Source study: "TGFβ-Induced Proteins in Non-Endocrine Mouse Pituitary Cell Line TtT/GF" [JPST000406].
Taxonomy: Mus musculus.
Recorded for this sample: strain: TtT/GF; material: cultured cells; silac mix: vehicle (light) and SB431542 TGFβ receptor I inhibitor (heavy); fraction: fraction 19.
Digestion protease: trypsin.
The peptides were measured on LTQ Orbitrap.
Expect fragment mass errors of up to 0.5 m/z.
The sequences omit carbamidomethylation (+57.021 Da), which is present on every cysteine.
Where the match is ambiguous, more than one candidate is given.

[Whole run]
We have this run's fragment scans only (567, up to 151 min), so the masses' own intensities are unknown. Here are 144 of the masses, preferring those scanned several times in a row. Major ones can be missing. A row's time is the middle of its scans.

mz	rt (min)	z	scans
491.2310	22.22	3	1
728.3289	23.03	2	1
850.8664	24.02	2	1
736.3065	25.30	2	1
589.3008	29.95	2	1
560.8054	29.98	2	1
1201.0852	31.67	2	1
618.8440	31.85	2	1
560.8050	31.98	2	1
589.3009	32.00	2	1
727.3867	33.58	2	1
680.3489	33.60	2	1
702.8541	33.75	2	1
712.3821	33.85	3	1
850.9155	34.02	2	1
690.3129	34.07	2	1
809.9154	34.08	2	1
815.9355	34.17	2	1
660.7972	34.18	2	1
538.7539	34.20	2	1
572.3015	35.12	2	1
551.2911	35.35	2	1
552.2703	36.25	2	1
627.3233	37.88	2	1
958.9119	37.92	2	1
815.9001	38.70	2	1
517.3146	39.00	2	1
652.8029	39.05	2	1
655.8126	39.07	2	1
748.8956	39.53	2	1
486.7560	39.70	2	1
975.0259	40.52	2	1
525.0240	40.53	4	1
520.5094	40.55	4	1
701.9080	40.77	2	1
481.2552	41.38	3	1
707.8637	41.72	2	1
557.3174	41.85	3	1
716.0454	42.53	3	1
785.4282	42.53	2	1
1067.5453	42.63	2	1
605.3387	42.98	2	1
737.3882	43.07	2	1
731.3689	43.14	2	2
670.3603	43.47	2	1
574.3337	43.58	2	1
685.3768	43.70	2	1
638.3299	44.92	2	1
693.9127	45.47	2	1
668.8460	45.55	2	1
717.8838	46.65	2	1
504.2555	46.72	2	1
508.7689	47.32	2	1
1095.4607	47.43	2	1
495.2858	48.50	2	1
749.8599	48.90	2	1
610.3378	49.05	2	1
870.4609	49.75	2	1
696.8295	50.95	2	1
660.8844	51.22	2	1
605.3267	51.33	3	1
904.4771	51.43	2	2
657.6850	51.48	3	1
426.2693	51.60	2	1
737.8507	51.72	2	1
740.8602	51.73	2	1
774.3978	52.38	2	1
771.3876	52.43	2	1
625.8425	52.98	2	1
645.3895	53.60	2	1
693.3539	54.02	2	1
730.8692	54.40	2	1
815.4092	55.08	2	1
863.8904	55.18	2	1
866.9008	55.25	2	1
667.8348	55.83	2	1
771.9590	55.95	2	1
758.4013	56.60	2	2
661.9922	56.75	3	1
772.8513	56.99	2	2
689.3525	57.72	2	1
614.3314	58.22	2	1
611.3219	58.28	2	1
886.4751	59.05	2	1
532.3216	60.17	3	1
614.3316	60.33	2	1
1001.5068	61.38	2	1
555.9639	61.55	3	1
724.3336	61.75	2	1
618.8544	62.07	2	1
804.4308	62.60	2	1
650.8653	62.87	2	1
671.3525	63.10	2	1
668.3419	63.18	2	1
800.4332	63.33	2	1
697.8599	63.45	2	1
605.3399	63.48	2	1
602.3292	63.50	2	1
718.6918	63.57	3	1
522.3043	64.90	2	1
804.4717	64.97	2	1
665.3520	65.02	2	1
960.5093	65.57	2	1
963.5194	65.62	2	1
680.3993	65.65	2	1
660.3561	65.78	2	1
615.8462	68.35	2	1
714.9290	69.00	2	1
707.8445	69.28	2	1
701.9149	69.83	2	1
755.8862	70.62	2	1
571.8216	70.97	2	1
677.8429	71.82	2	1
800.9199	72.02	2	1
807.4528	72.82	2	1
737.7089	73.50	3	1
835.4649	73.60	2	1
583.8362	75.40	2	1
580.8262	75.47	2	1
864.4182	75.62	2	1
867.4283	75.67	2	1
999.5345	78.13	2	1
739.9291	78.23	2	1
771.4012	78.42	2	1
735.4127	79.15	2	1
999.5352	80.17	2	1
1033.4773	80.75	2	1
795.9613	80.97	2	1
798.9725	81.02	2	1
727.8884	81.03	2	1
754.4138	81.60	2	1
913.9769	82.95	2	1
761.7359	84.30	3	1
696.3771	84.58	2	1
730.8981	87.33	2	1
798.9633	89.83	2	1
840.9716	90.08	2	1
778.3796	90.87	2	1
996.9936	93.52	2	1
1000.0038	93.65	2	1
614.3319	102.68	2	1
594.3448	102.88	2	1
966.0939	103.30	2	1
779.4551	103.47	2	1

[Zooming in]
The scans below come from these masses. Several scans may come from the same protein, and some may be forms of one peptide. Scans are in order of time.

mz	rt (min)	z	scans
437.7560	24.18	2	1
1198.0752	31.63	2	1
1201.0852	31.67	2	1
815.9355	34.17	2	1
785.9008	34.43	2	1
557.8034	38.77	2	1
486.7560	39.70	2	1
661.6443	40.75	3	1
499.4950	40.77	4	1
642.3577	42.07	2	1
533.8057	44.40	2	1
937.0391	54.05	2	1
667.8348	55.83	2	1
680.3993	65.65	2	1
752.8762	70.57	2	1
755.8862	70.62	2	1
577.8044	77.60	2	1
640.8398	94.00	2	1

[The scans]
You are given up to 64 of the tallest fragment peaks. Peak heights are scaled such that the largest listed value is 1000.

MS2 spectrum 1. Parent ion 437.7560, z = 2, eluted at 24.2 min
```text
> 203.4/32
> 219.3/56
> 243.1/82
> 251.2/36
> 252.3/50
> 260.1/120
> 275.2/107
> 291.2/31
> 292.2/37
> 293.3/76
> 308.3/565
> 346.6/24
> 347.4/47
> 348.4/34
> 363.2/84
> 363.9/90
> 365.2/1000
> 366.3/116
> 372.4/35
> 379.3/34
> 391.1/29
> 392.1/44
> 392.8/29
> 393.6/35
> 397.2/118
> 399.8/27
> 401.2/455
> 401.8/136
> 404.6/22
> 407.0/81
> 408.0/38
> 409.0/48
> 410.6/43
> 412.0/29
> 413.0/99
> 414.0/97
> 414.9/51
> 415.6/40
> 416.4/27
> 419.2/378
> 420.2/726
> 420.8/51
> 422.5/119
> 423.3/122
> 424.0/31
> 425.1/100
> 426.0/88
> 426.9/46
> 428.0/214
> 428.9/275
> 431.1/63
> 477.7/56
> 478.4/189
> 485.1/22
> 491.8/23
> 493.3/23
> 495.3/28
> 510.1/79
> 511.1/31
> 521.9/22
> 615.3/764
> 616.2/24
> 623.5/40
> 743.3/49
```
Annotation:
252.3  y(2) +AR[Label:13C(6)]
365.2  y(3) +I
478.4  y(4) +L
615.3  y(5) +H
308.3  y(5)++
260.1  b(2) +MQ
397.2  b(3) +H
510.1  b(4) +L
623.5  b(5) +I
243.1  b(2)-NH3
493.3  b(4)-NH3
428.9  precursor-H2O++
366.3  y(3) iso1
511.1  b(4) iso1
616.2  y(5) iso1
Assignment: MQHLIAR[Label:13C(6)]
Assignment confidence: very strong

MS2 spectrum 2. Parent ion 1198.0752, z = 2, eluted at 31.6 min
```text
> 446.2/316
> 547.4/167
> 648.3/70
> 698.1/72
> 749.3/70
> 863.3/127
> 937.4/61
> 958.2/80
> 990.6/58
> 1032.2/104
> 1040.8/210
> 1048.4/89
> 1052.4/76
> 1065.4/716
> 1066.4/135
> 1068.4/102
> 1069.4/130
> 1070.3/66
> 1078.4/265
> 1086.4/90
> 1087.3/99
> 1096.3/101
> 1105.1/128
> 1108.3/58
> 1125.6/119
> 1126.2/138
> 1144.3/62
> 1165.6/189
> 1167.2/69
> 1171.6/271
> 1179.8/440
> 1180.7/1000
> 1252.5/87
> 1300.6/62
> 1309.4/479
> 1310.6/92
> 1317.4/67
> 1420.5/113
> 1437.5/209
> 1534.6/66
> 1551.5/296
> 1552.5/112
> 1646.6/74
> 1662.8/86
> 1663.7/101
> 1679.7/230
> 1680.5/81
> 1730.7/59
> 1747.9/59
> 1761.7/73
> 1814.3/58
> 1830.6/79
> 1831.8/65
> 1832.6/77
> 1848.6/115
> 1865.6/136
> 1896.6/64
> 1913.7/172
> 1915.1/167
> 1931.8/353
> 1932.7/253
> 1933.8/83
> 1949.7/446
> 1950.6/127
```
Annotation:
446.2  y(4)
547.4  y(5) +T
648.3  y(6) +T
749.3  y(7) +T
863.3  y(8) +N
1078.4  y(10) +SQ
1165.6  y(11) +S
1252.5  y(12) +S
1309.4  y(13) +G
1437.5  y(14) +Q
1551.5  y(15) +N
1679.7  y(16) +Q
1865.6  y(18) +SV
990.6  y(19)++ +N
1040.8  y(20)++ +T
1105.1  y(21)++ +Q
958.2  b(9)
1086.4  b(10) +Q
1317.4  b(13) +GSS
1646.6  b(16) +SQN
1747.9  b(17) +T
1848.6  b(18) +T
1949.7  b(19) +T
1420.5  y(14)-NH3
1534.6  y(15)-NH3
1662.8  y(16)-NH3
1761.7  y(17)-NH3
698.1  b(7)-H2O
1068.4  b(10)-H2O
1069.4  b(10)-NH3
1125.6  b(11)-H2O
1300.6  b(13)-NH3
1730.7  b(17)-NH3
1830.6  b(18)-H2O
1931.8  b(19)-H2O
1070.3  b(10)-NH3 iso1
1310.6  y(13) iso1
1552.5  y(15) iso1
1663.7  y(16)-NH3 iso1
1950.6  b(19) iso1
Assignment: SVQTNSVQNQGSSSQNTTTPTTK
Assignment confidence: very strong

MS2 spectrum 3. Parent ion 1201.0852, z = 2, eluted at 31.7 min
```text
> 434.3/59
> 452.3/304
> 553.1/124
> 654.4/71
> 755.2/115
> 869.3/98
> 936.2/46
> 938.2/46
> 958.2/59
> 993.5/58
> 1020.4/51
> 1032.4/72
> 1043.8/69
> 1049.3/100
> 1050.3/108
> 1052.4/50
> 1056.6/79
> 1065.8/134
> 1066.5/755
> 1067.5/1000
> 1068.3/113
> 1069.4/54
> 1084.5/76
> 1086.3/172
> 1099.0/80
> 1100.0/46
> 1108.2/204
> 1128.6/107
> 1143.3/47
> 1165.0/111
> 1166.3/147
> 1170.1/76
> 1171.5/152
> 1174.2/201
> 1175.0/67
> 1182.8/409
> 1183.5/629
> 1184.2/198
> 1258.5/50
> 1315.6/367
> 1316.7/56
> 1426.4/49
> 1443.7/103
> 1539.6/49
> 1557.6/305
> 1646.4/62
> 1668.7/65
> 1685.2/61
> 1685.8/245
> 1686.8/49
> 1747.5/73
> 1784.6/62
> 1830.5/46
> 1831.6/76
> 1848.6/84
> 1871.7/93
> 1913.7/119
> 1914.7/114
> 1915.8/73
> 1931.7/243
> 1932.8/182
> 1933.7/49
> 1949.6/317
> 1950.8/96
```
Compared with scan 2, this peptide measures about 6.02 Da heavier. Shared peaks include scan 2's b(9), b(10), b(16), b(17), b(18) and b(19). Shifted by that mass: scan 2's y(4) to 452.3, y(5) to 553.1, y(6) to 654.4, y(7) to 755.2, y(8) to 869.3.
Annotation:
452.3  y(4)
553.1  y(5) +T
654.4  y(6) +T
755.2  y(7) +T
869.3  y(8) +N
1084.5  y(10) +SQ
1171.5  y(11) +S
1258.5  y(12) +S
1315.6  y(13) +G
1443.7  y(14) +Q
1557.6  y(15) +N
1685.8  y(16) +Q
1784.6  y(17) +V
1871.7  y(18) +S
936.2  y(18)++
993.5  y(19)++ +N
1043.8  y(20)++ +T
1108.2  y(21)++ +Q
958.2  b(9)
1086.3  b(10) +Q
1143.3  b(11) +G
1646.4  b(16)
1747.5  b(17) +T
1848.6  b(18) +T
1949.6  b(19) +T
434.3  y(4)-H2O
1066.5  y(10)-H2O
1067.5  y(10)-NH3
1426.4  y(14)-NH3
1539.6  y(15)-H2O
1668.7  y(16)-NH3
1099.0  y(21)-H2O++
1830.5  b(18)-H2O
1831.6  b(18)-NH3
1931.7  b(19)-H2O
1316.7  y(13) iso1
1686.8  y(16) iso1
1932.8  b(19)-H2O iso1
1950.8  b(19) iso1
Assignment: SVQTNSVQNQGSSSQNTTTPTTK[Label:13C(6)]
Assignment confidence: very strong

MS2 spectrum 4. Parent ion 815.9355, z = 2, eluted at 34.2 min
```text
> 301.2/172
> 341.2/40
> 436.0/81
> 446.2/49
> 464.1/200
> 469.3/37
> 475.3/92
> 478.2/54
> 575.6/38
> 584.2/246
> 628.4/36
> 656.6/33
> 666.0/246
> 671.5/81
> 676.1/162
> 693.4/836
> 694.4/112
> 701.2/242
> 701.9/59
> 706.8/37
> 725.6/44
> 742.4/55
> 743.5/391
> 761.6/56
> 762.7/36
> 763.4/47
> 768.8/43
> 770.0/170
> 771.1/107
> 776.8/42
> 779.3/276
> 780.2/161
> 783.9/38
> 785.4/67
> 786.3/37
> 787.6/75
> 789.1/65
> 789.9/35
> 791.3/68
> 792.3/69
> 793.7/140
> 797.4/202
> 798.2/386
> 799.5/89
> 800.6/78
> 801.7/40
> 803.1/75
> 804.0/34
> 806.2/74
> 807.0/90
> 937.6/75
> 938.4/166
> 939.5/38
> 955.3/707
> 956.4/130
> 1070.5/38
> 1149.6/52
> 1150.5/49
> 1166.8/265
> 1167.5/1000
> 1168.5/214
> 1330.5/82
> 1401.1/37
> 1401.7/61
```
Annotation:
693.4  y(7)
955.3  y(9) +QK[Label:13C(6)]
478.2  y(9)++
1070.5  y(10) +D
1167.5  y(11) +P
584.2  y(11)++
1330.5  y(12) +Y
666.0  y(12)++
1401.7  y(13) +A
701.2  y(13)++
301.2  b(3) +TQA
464.1  b(4) +Y
676.1  b(6) +PD
938.4  b(8) +QK[Label:13C(6)]
937.6  y(9)-H2O
1149.6  y(11)-H2O
446.2  b(4)-H2O
436.0  a(4)
807.0  precursor-H2O++
694.4  y(7) iso1
939.5  b(8) iso1
956.4  y(9) iso1
1168.5  y(11) iso1
Assignment: TQAYPDQK[Label:13C(6)]PGTSGLR[Label:13C(6)]
Assignment confidence: very strong

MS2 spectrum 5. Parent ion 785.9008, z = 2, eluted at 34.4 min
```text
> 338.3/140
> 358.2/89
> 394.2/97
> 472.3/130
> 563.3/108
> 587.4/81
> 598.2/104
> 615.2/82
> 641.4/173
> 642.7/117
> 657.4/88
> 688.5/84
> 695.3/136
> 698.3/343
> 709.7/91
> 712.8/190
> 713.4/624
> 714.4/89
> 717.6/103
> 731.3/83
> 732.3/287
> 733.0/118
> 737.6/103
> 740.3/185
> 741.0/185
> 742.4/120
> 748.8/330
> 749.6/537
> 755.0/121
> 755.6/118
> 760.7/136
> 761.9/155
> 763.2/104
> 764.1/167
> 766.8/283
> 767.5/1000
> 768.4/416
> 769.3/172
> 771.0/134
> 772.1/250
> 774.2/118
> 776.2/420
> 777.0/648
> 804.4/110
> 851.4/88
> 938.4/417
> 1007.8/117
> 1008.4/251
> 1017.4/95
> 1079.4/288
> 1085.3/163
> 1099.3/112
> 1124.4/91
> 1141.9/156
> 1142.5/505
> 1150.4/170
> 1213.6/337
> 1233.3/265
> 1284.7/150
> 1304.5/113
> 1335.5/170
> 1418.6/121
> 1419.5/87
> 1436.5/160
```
Annotation:
338.3  y(3) +ANK[Label:13C(6)]
804.4  y(7)
1008.4  y(9) +GF
1079.4  y(10) +A
1150.4  y(11) +A
1335.5  y(13) +GQ
1436.5  y(14) +T
563.3  b(6)
767.5  b(8) +GF
1017.4  b(10) +SY
1233.3  b(12) +TD
1304.5  b(13) +A
1418.6  b(14) +N
777.0  precursor-H2O++
768.4  b(8) iso1
1419.5  b(14) iso1
Assignment: K[Label:13C(6)]TGQAAGFSYTDANK[Label:13C(6)]
Assignment confidence: very strong

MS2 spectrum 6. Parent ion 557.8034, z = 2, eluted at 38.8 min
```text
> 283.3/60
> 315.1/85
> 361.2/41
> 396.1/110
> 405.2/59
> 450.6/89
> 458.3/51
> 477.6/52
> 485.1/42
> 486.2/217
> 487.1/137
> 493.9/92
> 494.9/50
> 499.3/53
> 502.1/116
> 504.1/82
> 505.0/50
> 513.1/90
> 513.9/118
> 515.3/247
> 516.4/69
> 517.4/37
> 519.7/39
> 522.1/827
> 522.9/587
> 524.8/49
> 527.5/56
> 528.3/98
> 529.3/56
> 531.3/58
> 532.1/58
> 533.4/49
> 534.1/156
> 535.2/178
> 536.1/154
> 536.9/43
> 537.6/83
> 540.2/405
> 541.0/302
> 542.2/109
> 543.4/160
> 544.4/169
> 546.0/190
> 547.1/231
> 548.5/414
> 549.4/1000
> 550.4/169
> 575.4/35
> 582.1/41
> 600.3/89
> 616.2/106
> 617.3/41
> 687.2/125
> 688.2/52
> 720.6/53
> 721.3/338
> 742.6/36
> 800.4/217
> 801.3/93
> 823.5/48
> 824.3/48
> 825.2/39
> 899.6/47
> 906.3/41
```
Annotation:
458.3  y(4)
515.3  y(5) +G
616.2  y(6) +T
687.2  y(7) +A
800.4  y(8) +I
315.1  b(3) +NTV
499.3  b(5) +IA
600.3  b(6) +T
582.1  b(6)-H2O
906.3  a(10)
548.5  precursor-H2O++
516.4  y(5) iso1
617.3  y(6) iso1
688.2  y(7) iso1
801.3  y(8) iso1
Assignment: NTVIATGGYGR[Label:13C(6)]
Assignment confidence: strong

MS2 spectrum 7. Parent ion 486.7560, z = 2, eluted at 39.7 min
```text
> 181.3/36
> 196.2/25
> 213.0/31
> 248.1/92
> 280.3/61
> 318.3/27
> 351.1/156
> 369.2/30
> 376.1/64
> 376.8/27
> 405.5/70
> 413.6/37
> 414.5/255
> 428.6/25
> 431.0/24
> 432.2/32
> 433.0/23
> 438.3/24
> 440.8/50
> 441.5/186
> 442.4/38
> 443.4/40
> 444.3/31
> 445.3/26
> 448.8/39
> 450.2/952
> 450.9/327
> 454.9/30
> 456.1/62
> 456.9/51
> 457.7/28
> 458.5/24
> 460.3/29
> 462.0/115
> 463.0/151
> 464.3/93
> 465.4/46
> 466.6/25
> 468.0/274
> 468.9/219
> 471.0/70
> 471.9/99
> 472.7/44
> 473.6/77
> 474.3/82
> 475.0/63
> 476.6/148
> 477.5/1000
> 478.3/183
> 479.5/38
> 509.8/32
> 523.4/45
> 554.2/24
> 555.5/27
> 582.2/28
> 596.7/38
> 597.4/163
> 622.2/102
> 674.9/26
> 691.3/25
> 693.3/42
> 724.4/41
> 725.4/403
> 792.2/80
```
Annotation:
280.3  y(2) +VR[Label:13C(6)]
351.1  y(3) +A
450.2  y(4) +V
597.4  y(5) +F
725.4  y(6) +Q
248.1  b(2) +SC
376.1  b(3) +Q
622.2  b(5) +FV
693.3  b(6) +A
792.2  b(7) +V
477.5  precursor-H2O++
Assignment: SCQFVAVR[Label:13C(6)]
Assignment confidence: very strong

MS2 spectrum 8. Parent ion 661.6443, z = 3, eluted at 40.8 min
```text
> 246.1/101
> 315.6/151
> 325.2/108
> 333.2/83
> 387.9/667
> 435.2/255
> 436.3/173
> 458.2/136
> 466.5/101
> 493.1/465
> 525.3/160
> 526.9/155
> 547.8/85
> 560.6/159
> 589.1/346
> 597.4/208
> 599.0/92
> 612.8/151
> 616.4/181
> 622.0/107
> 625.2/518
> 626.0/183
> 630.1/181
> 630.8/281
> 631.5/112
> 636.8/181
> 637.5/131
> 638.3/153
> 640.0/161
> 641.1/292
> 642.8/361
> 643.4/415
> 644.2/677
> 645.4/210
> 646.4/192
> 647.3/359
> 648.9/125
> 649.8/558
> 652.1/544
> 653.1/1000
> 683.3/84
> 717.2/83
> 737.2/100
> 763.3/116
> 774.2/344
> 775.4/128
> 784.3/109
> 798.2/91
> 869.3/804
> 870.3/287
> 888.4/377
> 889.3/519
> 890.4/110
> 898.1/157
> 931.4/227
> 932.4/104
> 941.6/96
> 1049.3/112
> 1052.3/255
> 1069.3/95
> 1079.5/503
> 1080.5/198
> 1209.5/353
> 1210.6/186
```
Annotation:
246.1  y(2) +AR
333.2  y(3) +S
493.1  y(4) +C
630.1  y(5) +H
315.6  y(5)++
717.2  y(6) +S
774.2  y(7) +G
387.9  y(7)++
889.3  y(8) +D
1052.3  y(9) +Y
526.9  y(9)++
763.3  y(13)++
898.1  y(15)++ +LR
941.6  y(16)++ +S
458.2  b(4)
683.3  b(6) +PQ
784.3  b(7) +T
931.4  b(8) +F
466.5  b(8)++
547.8  b(9)++ +Y
1209.5  b(10) +D
869.3  b(15)++
775.4  y(7) iso1
890.4  y(8) iso1
932.4  b(8) iso1
1210.6  b(10) iso1
Assignment: TSLRPQTFYDGSHCSAR
Assignment confidence: very strong

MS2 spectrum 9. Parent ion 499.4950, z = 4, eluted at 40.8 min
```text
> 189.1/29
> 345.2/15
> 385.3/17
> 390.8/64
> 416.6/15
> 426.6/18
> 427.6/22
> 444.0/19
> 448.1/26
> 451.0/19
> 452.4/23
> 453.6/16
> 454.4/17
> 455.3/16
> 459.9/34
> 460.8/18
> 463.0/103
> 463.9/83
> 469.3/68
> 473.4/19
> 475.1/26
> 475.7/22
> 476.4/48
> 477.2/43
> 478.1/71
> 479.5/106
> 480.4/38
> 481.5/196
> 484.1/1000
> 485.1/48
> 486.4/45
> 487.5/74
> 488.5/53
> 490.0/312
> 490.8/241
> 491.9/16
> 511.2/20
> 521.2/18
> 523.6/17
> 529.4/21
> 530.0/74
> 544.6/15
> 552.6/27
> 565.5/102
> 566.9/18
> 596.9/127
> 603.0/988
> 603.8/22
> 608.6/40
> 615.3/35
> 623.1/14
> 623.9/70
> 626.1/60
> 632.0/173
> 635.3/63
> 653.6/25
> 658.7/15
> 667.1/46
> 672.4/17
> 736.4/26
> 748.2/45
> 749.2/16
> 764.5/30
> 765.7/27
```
Annotation:
565.5  y(14)+++
632.0  y(16)+++ +SL
189.1  b(2) +TS
469.3  b(8)++
608.6  b(10)++ +YD
603.0  y(15)+++ or y(10)++
Assignment: TSLR[Label:13C(6)]PQTFYDGSHCSAR[Label:13C(6)]
Assignment confidence: very strong

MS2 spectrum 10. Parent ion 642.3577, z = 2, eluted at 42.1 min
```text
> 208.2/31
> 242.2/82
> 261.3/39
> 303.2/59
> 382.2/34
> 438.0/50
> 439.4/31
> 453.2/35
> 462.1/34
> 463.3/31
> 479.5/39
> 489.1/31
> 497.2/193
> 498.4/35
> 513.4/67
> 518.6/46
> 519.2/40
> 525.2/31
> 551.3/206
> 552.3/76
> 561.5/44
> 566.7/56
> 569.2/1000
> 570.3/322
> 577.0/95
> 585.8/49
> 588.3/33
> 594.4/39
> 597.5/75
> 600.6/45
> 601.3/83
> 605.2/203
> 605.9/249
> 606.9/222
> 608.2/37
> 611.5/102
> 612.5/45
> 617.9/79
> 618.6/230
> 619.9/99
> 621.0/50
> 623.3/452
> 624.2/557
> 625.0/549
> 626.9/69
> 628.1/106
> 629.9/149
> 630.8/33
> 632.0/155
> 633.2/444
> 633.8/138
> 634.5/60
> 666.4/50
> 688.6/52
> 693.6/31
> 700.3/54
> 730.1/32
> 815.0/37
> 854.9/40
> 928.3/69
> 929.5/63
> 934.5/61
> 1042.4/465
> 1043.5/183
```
Annotation:
601.3  y(5)
700.3  y(6) +V
1042.4  y(9) +NNN
242.2  b(2) +LQ
577.0  y(10)-H2O++
453.2  b(4)-NH3
666.4  b(6)-NH3
633.2  precursor-H2O++
Assignment: LQNNNVYTIAK[Label:13C(6)]
Assignment confidence: very strong

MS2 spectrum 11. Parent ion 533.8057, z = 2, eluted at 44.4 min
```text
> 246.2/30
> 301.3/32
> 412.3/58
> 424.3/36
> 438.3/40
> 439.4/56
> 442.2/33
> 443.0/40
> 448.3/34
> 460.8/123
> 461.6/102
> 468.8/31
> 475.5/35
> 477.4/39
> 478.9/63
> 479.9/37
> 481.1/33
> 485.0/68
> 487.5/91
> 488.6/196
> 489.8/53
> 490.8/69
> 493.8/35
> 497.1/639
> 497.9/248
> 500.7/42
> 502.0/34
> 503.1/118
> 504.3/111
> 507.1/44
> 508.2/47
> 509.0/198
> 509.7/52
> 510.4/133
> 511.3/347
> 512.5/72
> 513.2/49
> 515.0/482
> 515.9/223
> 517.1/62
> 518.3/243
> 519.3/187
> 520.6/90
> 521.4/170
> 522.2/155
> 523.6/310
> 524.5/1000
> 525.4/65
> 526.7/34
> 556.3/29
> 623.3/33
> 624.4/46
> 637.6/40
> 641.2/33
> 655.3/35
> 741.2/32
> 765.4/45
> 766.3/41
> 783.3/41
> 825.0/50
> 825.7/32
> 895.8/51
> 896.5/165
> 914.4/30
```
Annotation:
412.3  y(3) +QMK[Label:13C(6)]
511.3  y(4) +V
624.4  y(5) +I
896.5  y(8) +ASN
556.3  b(6)
655.3  b(7) +V
914.4  b(9) +QM
765.4  b(8)-H2O
524.5  precursor-H2O++
512.5  y(4) iso1
Assignment: VAASNIVQMK[Label:13C(6)]
Assignment confidence: very strong

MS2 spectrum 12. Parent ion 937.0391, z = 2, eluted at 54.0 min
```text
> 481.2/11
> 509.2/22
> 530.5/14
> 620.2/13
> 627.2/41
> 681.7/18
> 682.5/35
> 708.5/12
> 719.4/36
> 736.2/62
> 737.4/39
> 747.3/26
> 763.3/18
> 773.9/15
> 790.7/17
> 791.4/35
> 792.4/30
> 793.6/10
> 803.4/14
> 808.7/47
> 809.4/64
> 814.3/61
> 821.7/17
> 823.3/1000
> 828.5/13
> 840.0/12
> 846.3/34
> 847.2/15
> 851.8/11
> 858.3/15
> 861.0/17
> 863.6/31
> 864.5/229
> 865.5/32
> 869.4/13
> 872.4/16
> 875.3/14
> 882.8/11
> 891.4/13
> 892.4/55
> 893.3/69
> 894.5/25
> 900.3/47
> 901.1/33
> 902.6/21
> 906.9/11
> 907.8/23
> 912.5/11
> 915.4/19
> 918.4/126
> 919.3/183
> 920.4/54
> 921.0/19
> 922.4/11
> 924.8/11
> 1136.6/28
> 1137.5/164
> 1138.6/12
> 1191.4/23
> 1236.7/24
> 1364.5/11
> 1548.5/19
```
Annotation:
682.5  y(6)
1137.5  y(11)
1236.7  y(12) +V
823.3  y(17)++
509.2  b(5)
736.2  b(8) +GAV
1191.4  b(13)
719.4  b(8)-NH3
737.4  b(8) iso1
1138.6  y(11) iso1
Assignment: NLPPSGAVPVTGTPPHVVK[Label:13C(6)]
Assignment confidence: strong

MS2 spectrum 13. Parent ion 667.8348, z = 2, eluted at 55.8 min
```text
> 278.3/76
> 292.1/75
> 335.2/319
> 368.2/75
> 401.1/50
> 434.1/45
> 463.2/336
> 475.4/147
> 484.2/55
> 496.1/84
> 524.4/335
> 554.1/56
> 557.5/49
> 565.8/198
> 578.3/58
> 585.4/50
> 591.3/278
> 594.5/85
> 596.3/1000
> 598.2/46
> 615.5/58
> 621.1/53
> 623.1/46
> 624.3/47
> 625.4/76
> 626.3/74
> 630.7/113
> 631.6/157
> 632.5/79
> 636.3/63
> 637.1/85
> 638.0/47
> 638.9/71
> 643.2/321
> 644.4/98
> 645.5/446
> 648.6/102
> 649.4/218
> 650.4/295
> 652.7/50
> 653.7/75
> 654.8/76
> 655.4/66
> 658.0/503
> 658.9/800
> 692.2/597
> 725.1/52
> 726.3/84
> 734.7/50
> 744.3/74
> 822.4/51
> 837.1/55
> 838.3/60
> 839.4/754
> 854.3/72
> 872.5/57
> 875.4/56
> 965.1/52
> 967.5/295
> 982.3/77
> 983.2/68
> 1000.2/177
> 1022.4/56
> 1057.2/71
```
Annotation:
278.3  y(2) +PR[Label:13C(6)]
335.2  y(3) +G
463.2  y(4) +Q
591.3  y(5) +Q
692.2  y(6) +T
839.4  y(7) +F
967.5  y(8) +Q
484.2  y(8)++
565.8  y(9)++ +Y
594.5  y(10)++ +G
368.2  b(3) +FGY
496.1  b(4) +Q
643.2  b(5) +F
744.3  b(6) +T
872.5  b(7) +Q
1000.2  b(8) +Q
822.4  y(7)-NH3
475.4  y(8)-H2O++
726.3  b(6)-H2O
854.3  b(7)-H2O
982.3  b(8)-H2O
658.9  precursor-H2O++
Assignment: FGYQFTQQGPR[Label:13C(6)]
Assignment confidence: very strong

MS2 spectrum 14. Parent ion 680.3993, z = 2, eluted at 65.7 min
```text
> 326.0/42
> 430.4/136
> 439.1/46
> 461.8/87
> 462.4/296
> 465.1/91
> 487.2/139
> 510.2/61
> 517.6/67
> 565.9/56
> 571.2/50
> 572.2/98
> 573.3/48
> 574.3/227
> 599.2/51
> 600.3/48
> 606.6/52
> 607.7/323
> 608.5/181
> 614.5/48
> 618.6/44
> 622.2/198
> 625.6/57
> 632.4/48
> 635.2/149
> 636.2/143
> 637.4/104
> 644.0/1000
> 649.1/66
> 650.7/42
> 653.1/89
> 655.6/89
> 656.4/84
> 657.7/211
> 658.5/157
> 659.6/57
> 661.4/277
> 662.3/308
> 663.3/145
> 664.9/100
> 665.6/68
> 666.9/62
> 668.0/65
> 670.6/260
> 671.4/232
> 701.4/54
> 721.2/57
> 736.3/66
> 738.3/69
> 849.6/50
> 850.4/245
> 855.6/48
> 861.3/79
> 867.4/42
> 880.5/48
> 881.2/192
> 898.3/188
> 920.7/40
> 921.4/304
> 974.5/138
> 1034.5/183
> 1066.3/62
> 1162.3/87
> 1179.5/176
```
Annotation:
462.4  y(4)
622.2  y(5) +C
736.3  y(6) +N
850.4  y(7) +N
921.4  y(8) +A
1034.5  y(9) +L
574.3  y(10)++ +I
326.0  b(3) +LVI
439.1  b(4) +L
510.2  b(5) +A
738.3  b(7) +NN
898.3  b(8) +C
1179.5  b(11) +PAL
880.5  b(8)-H2O
Assignment: LVILANNCPALR[Label:13C(6)]
Assignment confidence: very strong

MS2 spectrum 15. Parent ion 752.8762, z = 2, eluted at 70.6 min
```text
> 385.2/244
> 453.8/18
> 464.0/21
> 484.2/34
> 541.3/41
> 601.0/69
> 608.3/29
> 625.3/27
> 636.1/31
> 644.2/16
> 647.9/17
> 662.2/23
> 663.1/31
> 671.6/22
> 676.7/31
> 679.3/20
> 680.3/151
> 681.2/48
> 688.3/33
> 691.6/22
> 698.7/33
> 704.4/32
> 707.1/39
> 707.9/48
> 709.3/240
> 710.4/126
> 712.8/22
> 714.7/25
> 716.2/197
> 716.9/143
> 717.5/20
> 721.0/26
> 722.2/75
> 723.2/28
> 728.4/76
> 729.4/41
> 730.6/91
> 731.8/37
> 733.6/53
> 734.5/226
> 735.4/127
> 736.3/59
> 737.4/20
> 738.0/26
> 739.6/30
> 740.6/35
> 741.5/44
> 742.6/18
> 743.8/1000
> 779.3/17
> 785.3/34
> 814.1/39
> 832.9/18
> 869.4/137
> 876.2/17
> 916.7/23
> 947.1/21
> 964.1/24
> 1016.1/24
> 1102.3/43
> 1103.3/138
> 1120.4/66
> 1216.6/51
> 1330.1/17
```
Annotation:
385.2  y(3) +PIR
484.2  y(4) +V
541.3  y(5) +G
709.3  y(7) +PA
869.4  y(8) +C
1216.6  y(11) +LSF
636.1  b(5)
1120.4  b(10)
1103.3  b(10)-NH3 or y(10)
743.8  precursor-H2O++
710.4  y(7) iso1
Assignment: QCLSFCPAGVPIR
Assignment confidence: very strong

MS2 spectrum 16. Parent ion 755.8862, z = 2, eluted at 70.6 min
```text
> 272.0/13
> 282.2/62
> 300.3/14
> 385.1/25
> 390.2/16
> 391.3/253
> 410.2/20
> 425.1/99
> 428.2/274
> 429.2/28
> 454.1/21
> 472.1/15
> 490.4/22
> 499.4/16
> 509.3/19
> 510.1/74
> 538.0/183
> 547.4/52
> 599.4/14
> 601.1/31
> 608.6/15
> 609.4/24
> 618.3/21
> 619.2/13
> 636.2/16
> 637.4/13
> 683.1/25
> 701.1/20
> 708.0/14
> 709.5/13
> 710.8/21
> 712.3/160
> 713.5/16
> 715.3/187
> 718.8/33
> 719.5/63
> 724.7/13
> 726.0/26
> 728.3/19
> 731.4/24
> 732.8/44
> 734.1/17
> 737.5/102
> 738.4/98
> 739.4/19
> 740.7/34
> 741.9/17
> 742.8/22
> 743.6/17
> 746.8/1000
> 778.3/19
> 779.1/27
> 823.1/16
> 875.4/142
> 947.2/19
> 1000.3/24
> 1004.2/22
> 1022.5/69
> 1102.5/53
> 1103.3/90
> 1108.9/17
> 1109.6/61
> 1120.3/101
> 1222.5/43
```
Compared with scan 15, the neutral mass is about 6.02 Da heavier. Shared peaks include scan 15's b(10). Moved by the same mass: that scan's y(3) to 391.3, y(4) to 490.4, y(5) to 547.4, y(7) to 715.3, y(8) to 875.4.
Annotation:
391.3  y(3) +PIR[Label:13C(6)]
490.4  y(4) +V
547.4  y(5) +G
715.3  y(7) +PA
875.4  y(8) +C
1022.5  y(9) +F
1109.6  y(10) +S
1222.5  y(11) +L
1120.3  b(10)
385.1  b(3)-NH3
779.1  b(6)-NH3
1004.2  b(9)-NH3
1102.5  b(10)-H2O
1103.3  b(10)-NH3
746.8  precursor-H2O++
Assignment: QCLSFCPAGVPIR[Label:13C(6)]
Assignment confidence: very strong

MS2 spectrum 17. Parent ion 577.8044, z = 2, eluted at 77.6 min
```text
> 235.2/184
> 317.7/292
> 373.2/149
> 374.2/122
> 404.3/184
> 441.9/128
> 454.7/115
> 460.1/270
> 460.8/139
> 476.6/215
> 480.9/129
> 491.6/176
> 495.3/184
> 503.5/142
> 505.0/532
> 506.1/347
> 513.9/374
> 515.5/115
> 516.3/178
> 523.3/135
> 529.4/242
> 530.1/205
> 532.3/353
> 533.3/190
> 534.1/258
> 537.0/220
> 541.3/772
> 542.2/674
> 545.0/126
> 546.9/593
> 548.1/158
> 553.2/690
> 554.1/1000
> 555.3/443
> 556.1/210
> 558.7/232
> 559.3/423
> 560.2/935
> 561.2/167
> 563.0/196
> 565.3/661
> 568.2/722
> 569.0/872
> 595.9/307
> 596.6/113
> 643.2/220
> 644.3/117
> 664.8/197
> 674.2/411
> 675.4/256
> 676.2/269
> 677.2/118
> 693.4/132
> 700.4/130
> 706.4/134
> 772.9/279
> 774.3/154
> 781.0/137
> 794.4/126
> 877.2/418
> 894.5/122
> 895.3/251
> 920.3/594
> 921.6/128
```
Annotation:
894.5  y(8)
643.2  b(6)
774.3  b(7) +M
235.2  y(2)-NH3
569.0  precursor-H2O++
644.3  b(6) iso1
Assignment: LFLPDGMEAR[Label:13C(6)]
Assignment confidence: weak
Competing matches: YAFVNWINK (very weak)

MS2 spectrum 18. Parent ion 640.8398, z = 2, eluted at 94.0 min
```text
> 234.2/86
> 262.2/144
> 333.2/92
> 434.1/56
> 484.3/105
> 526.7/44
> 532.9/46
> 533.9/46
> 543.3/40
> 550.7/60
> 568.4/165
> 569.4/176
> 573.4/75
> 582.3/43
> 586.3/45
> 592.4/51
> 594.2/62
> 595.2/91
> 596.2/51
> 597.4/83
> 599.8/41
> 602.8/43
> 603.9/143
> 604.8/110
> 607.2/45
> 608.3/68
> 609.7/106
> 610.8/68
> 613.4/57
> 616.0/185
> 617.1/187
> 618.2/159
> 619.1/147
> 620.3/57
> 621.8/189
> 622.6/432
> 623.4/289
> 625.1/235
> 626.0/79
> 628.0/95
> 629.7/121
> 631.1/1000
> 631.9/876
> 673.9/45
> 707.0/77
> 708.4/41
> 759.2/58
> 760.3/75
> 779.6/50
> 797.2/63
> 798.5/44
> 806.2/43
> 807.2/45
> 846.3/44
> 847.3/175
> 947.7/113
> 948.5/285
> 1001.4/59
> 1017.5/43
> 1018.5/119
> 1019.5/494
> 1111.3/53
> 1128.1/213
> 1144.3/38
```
Annotation:
484.3  y(4)
760.3  y(6) +LY
847.3  y(7) +S
948.5  y(8) +T
1019.5  y(9) +A
262.2  b(2) +NF
333.2  b(3) +A
434.1  b(4) +T
797.2  b(7) +SLY
1001.4  y(9)-H2O
617.1  b(6)-NH3
1111.3  b(10)-NH3
234.2  a(2)
Assignment: NFATSLYSMIK[Label:13C(6)]
Assignment confidence: very strong

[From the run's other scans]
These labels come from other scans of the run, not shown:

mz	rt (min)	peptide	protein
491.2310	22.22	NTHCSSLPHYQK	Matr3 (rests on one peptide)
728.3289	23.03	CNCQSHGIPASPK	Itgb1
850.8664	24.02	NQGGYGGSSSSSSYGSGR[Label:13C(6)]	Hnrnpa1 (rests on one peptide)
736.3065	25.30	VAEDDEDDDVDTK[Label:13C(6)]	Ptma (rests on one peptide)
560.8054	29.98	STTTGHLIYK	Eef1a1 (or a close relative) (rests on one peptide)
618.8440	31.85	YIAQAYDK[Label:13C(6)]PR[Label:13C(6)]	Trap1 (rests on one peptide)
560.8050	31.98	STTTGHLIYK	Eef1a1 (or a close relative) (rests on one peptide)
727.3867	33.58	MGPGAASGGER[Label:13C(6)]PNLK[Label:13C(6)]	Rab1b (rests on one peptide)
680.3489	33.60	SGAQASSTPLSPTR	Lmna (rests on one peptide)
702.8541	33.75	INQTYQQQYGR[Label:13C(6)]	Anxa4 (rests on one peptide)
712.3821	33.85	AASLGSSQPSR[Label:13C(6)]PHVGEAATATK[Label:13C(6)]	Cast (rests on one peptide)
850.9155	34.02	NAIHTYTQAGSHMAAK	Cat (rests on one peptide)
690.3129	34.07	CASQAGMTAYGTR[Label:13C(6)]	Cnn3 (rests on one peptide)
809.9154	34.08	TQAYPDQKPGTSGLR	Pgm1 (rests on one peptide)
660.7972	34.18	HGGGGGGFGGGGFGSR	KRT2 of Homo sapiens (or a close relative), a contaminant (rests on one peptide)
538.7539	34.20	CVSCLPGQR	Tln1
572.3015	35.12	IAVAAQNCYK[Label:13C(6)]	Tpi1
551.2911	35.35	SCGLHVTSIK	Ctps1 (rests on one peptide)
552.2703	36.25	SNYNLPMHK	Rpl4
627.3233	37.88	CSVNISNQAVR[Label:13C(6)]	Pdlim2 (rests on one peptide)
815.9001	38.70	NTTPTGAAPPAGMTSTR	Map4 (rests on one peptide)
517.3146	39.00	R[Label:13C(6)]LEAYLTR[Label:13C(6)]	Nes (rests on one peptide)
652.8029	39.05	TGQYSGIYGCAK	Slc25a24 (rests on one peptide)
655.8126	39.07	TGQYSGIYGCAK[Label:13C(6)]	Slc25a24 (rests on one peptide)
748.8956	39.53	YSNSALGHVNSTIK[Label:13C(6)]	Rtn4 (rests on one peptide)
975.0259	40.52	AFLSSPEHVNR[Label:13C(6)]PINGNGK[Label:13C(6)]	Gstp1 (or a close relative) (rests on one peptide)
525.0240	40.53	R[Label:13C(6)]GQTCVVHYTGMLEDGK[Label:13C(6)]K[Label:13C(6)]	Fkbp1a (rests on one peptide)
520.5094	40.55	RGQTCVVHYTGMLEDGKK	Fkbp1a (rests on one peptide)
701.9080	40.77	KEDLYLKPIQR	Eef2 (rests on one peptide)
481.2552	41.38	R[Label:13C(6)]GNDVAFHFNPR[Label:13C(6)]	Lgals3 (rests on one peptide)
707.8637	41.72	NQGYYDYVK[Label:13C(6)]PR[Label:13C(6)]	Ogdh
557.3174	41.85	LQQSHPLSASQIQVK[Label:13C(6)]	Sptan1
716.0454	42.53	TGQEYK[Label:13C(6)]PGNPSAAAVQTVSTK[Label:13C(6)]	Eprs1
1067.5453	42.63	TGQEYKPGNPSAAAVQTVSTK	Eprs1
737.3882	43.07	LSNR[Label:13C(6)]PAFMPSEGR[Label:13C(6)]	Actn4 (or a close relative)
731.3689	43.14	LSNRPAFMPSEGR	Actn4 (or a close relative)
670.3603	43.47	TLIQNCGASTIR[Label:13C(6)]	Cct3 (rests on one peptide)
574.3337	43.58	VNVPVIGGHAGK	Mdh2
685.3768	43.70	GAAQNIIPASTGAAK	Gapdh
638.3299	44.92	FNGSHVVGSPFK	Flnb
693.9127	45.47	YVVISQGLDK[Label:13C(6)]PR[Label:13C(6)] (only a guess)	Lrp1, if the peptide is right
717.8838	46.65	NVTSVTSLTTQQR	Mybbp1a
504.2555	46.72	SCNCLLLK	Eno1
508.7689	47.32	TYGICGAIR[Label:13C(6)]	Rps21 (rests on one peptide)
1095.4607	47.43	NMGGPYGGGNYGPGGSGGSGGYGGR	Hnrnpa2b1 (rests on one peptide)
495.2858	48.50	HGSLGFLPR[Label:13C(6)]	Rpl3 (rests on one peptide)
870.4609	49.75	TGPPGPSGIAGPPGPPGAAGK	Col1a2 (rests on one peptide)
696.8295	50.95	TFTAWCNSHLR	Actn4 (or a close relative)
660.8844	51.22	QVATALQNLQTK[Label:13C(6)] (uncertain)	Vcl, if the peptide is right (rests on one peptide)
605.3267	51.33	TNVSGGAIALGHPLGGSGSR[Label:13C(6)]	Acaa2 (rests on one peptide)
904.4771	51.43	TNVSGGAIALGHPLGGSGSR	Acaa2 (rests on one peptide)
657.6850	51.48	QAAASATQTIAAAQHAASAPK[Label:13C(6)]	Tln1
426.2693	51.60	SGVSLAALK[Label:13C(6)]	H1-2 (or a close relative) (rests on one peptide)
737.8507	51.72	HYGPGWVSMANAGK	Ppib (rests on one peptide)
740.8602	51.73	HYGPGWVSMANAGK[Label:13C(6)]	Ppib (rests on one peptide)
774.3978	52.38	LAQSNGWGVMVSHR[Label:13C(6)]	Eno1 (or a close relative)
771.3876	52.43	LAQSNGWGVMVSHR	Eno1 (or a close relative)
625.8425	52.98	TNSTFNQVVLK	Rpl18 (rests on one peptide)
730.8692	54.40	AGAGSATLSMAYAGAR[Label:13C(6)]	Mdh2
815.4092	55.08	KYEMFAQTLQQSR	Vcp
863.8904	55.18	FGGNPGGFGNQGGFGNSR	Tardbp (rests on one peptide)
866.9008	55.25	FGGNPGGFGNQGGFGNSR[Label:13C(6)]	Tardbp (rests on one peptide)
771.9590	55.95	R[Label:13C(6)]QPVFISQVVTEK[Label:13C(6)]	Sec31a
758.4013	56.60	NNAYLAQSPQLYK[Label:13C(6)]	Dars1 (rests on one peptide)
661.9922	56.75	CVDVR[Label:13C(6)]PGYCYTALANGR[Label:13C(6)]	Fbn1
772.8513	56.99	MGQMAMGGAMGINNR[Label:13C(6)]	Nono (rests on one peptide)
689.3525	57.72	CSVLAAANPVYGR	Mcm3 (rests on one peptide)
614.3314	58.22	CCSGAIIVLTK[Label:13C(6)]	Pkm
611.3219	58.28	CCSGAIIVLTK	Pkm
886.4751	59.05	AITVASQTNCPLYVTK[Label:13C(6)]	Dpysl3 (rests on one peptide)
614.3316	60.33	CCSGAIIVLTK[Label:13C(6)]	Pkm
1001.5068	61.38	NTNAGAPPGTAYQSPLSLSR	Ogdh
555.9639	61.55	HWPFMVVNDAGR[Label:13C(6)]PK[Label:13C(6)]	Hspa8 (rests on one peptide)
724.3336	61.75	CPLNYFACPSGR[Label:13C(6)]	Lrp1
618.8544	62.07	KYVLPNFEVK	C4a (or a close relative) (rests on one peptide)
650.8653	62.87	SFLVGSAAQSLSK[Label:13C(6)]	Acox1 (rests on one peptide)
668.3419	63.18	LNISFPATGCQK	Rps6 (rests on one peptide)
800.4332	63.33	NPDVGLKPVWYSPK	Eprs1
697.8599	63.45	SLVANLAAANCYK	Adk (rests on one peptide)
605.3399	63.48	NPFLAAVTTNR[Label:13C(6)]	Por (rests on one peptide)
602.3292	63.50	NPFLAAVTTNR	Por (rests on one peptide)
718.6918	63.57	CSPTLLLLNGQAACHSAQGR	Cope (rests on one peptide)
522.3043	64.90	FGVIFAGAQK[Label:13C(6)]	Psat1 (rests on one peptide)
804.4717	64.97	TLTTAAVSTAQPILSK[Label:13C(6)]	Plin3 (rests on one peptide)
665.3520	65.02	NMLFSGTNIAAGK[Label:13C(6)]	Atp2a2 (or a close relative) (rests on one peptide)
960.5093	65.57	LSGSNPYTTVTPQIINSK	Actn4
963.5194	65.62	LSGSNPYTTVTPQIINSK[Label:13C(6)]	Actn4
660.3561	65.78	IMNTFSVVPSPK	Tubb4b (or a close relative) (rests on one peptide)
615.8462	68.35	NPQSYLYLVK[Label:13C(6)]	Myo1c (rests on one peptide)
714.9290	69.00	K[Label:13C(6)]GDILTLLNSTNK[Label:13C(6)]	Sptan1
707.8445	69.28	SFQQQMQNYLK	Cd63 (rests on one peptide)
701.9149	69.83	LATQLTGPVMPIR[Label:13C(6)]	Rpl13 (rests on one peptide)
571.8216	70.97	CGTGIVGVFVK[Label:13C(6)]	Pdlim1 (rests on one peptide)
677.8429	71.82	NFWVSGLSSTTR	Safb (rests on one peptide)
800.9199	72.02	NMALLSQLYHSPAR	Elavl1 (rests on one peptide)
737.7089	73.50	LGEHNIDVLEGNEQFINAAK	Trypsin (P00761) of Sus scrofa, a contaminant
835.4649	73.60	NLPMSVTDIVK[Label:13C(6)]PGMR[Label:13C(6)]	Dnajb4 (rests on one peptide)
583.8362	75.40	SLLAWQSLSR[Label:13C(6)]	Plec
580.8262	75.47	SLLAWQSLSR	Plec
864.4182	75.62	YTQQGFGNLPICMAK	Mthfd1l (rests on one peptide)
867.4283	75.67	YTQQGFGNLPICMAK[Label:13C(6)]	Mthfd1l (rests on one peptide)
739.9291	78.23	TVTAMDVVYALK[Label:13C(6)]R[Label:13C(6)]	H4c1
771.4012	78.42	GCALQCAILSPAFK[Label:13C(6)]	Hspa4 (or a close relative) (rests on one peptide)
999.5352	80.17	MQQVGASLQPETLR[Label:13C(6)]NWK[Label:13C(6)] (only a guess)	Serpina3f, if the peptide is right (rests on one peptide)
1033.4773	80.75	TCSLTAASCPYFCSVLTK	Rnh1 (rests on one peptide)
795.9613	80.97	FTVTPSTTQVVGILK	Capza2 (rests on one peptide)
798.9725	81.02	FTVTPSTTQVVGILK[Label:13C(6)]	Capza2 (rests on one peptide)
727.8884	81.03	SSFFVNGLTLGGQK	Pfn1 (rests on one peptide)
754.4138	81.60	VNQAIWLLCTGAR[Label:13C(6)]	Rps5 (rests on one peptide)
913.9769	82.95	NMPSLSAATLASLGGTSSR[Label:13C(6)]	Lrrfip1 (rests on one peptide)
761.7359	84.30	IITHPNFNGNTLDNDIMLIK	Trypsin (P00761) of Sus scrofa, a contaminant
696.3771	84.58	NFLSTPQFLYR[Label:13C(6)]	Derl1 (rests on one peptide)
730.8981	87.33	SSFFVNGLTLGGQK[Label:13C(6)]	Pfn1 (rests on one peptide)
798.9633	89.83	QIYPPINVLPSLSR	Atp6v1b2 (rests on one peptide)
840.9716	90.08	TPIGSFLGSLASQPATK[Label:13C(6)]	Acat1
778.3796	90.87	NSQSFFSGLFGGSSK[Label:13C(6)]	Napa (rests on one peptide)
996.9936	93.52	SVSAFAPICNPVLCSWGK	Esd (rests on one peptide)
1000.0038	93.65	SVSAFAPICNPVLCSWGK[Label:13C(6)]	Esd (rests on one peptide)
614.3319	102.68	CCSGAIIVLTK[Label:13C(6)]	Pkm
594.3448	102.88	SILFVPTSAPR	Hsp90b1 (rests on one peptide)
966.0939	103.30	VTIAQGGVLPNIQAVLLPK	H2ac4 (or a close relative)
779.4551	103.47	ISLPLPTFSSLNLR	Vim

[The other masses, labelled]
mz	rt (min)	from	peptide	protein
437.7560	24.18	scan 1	MQHLIAR[Label:13C(6)]	Pkm
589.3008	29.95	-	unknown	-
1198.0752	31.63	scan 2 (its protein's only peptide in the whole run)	SVQTNSVQNQGSSSQNTTTPTTK	Inf2 (rests on one peptide)
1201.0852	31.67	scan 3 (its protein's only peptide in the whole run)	SVQTNSVQNQGSSSQNTTTPTTK[Label:13C(6)]	Inf2 (rests on one peptide)
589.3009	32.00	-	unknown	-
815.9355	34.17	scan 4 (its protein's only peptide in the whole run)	TQAYPDQK[Label:13C(6)]PGTSGLR[Label:13C(6)]	Pgm1 (rests on one peptide)
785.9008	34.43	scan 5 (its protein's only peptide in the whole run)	K[Label:13C(6)]TGQAAGFSYTDANK[Label:13C(6)]	Cycs (rests on one peptide)
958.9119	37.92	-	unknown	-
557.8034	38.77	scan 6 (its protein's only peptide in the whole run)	NTVIATGGYGR[Label:13C(6)]	Sdha (rests on one peptide)
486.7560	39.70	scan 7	SCQFVAVR[Label:13C(6)]	Eprs1
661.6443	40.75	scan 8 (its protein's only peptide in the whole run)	TSLRPQTFYDGSHCSAR	Mtap (rests on one peptide)
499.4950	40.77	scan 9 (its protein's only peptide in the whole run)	TSLR[Label:13C(6)]PQTFYDGSHCSAR[Label:13C(6)]	Mtap (rests on one peptide)
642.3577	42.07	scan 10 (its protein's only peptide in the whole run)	LQNNNVYTIAK[Label:13C(6)]	Ap2b1 (rests on one peptide)
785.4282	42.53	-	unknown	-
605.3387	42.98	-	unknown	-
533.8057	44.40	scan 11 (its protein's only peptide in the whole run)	VAASNIVQMK[Label:13C(6)]	Psmb2 (rests on one peptide)
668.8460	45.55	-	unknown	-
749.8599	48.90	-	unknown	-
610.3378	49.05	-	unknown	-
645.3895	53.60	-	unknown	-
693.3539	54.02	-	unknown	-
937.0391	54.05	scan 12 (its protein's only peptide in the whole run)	NLPPSGAVPVTGTPPHVVK[Label:13C(6)]	G3bp1 (rests on one peptide)
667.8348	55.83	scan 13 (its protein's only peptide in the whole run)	FGYQFTQQGPR[Label:13C(6)]	Tmod3 (rests on one peptide)
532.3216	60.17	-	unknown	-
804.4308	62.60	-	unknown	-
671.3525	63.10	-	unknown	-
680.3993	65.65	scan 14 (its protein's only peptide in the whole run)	LVILANNCPALR[Label:13C(6)]	Rpl30 (rests on one peptide)
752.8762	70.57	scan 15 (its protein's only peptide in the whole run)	QCLSFCPAGVPIR	Ly6c1 (rests on one peptide)
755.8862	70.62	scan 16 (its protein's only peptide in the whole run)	QCLSFCPAGVPIR[Label:13C(6)]	Ly6c1 (rests on one peptide)
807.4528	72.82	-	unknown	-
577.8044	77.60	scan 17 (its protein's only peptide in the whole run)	LFLPDGMEAR[Label:13C(6)] (only a guess)	Slmap, if the peptide is right (rests on one peptide)
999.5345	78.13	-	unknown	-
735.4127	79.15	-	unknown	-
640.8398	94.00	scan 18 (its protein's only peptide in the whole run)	NFATSLYSMIK[Label:13C(6)]	Anxa5 (rests on one peptide)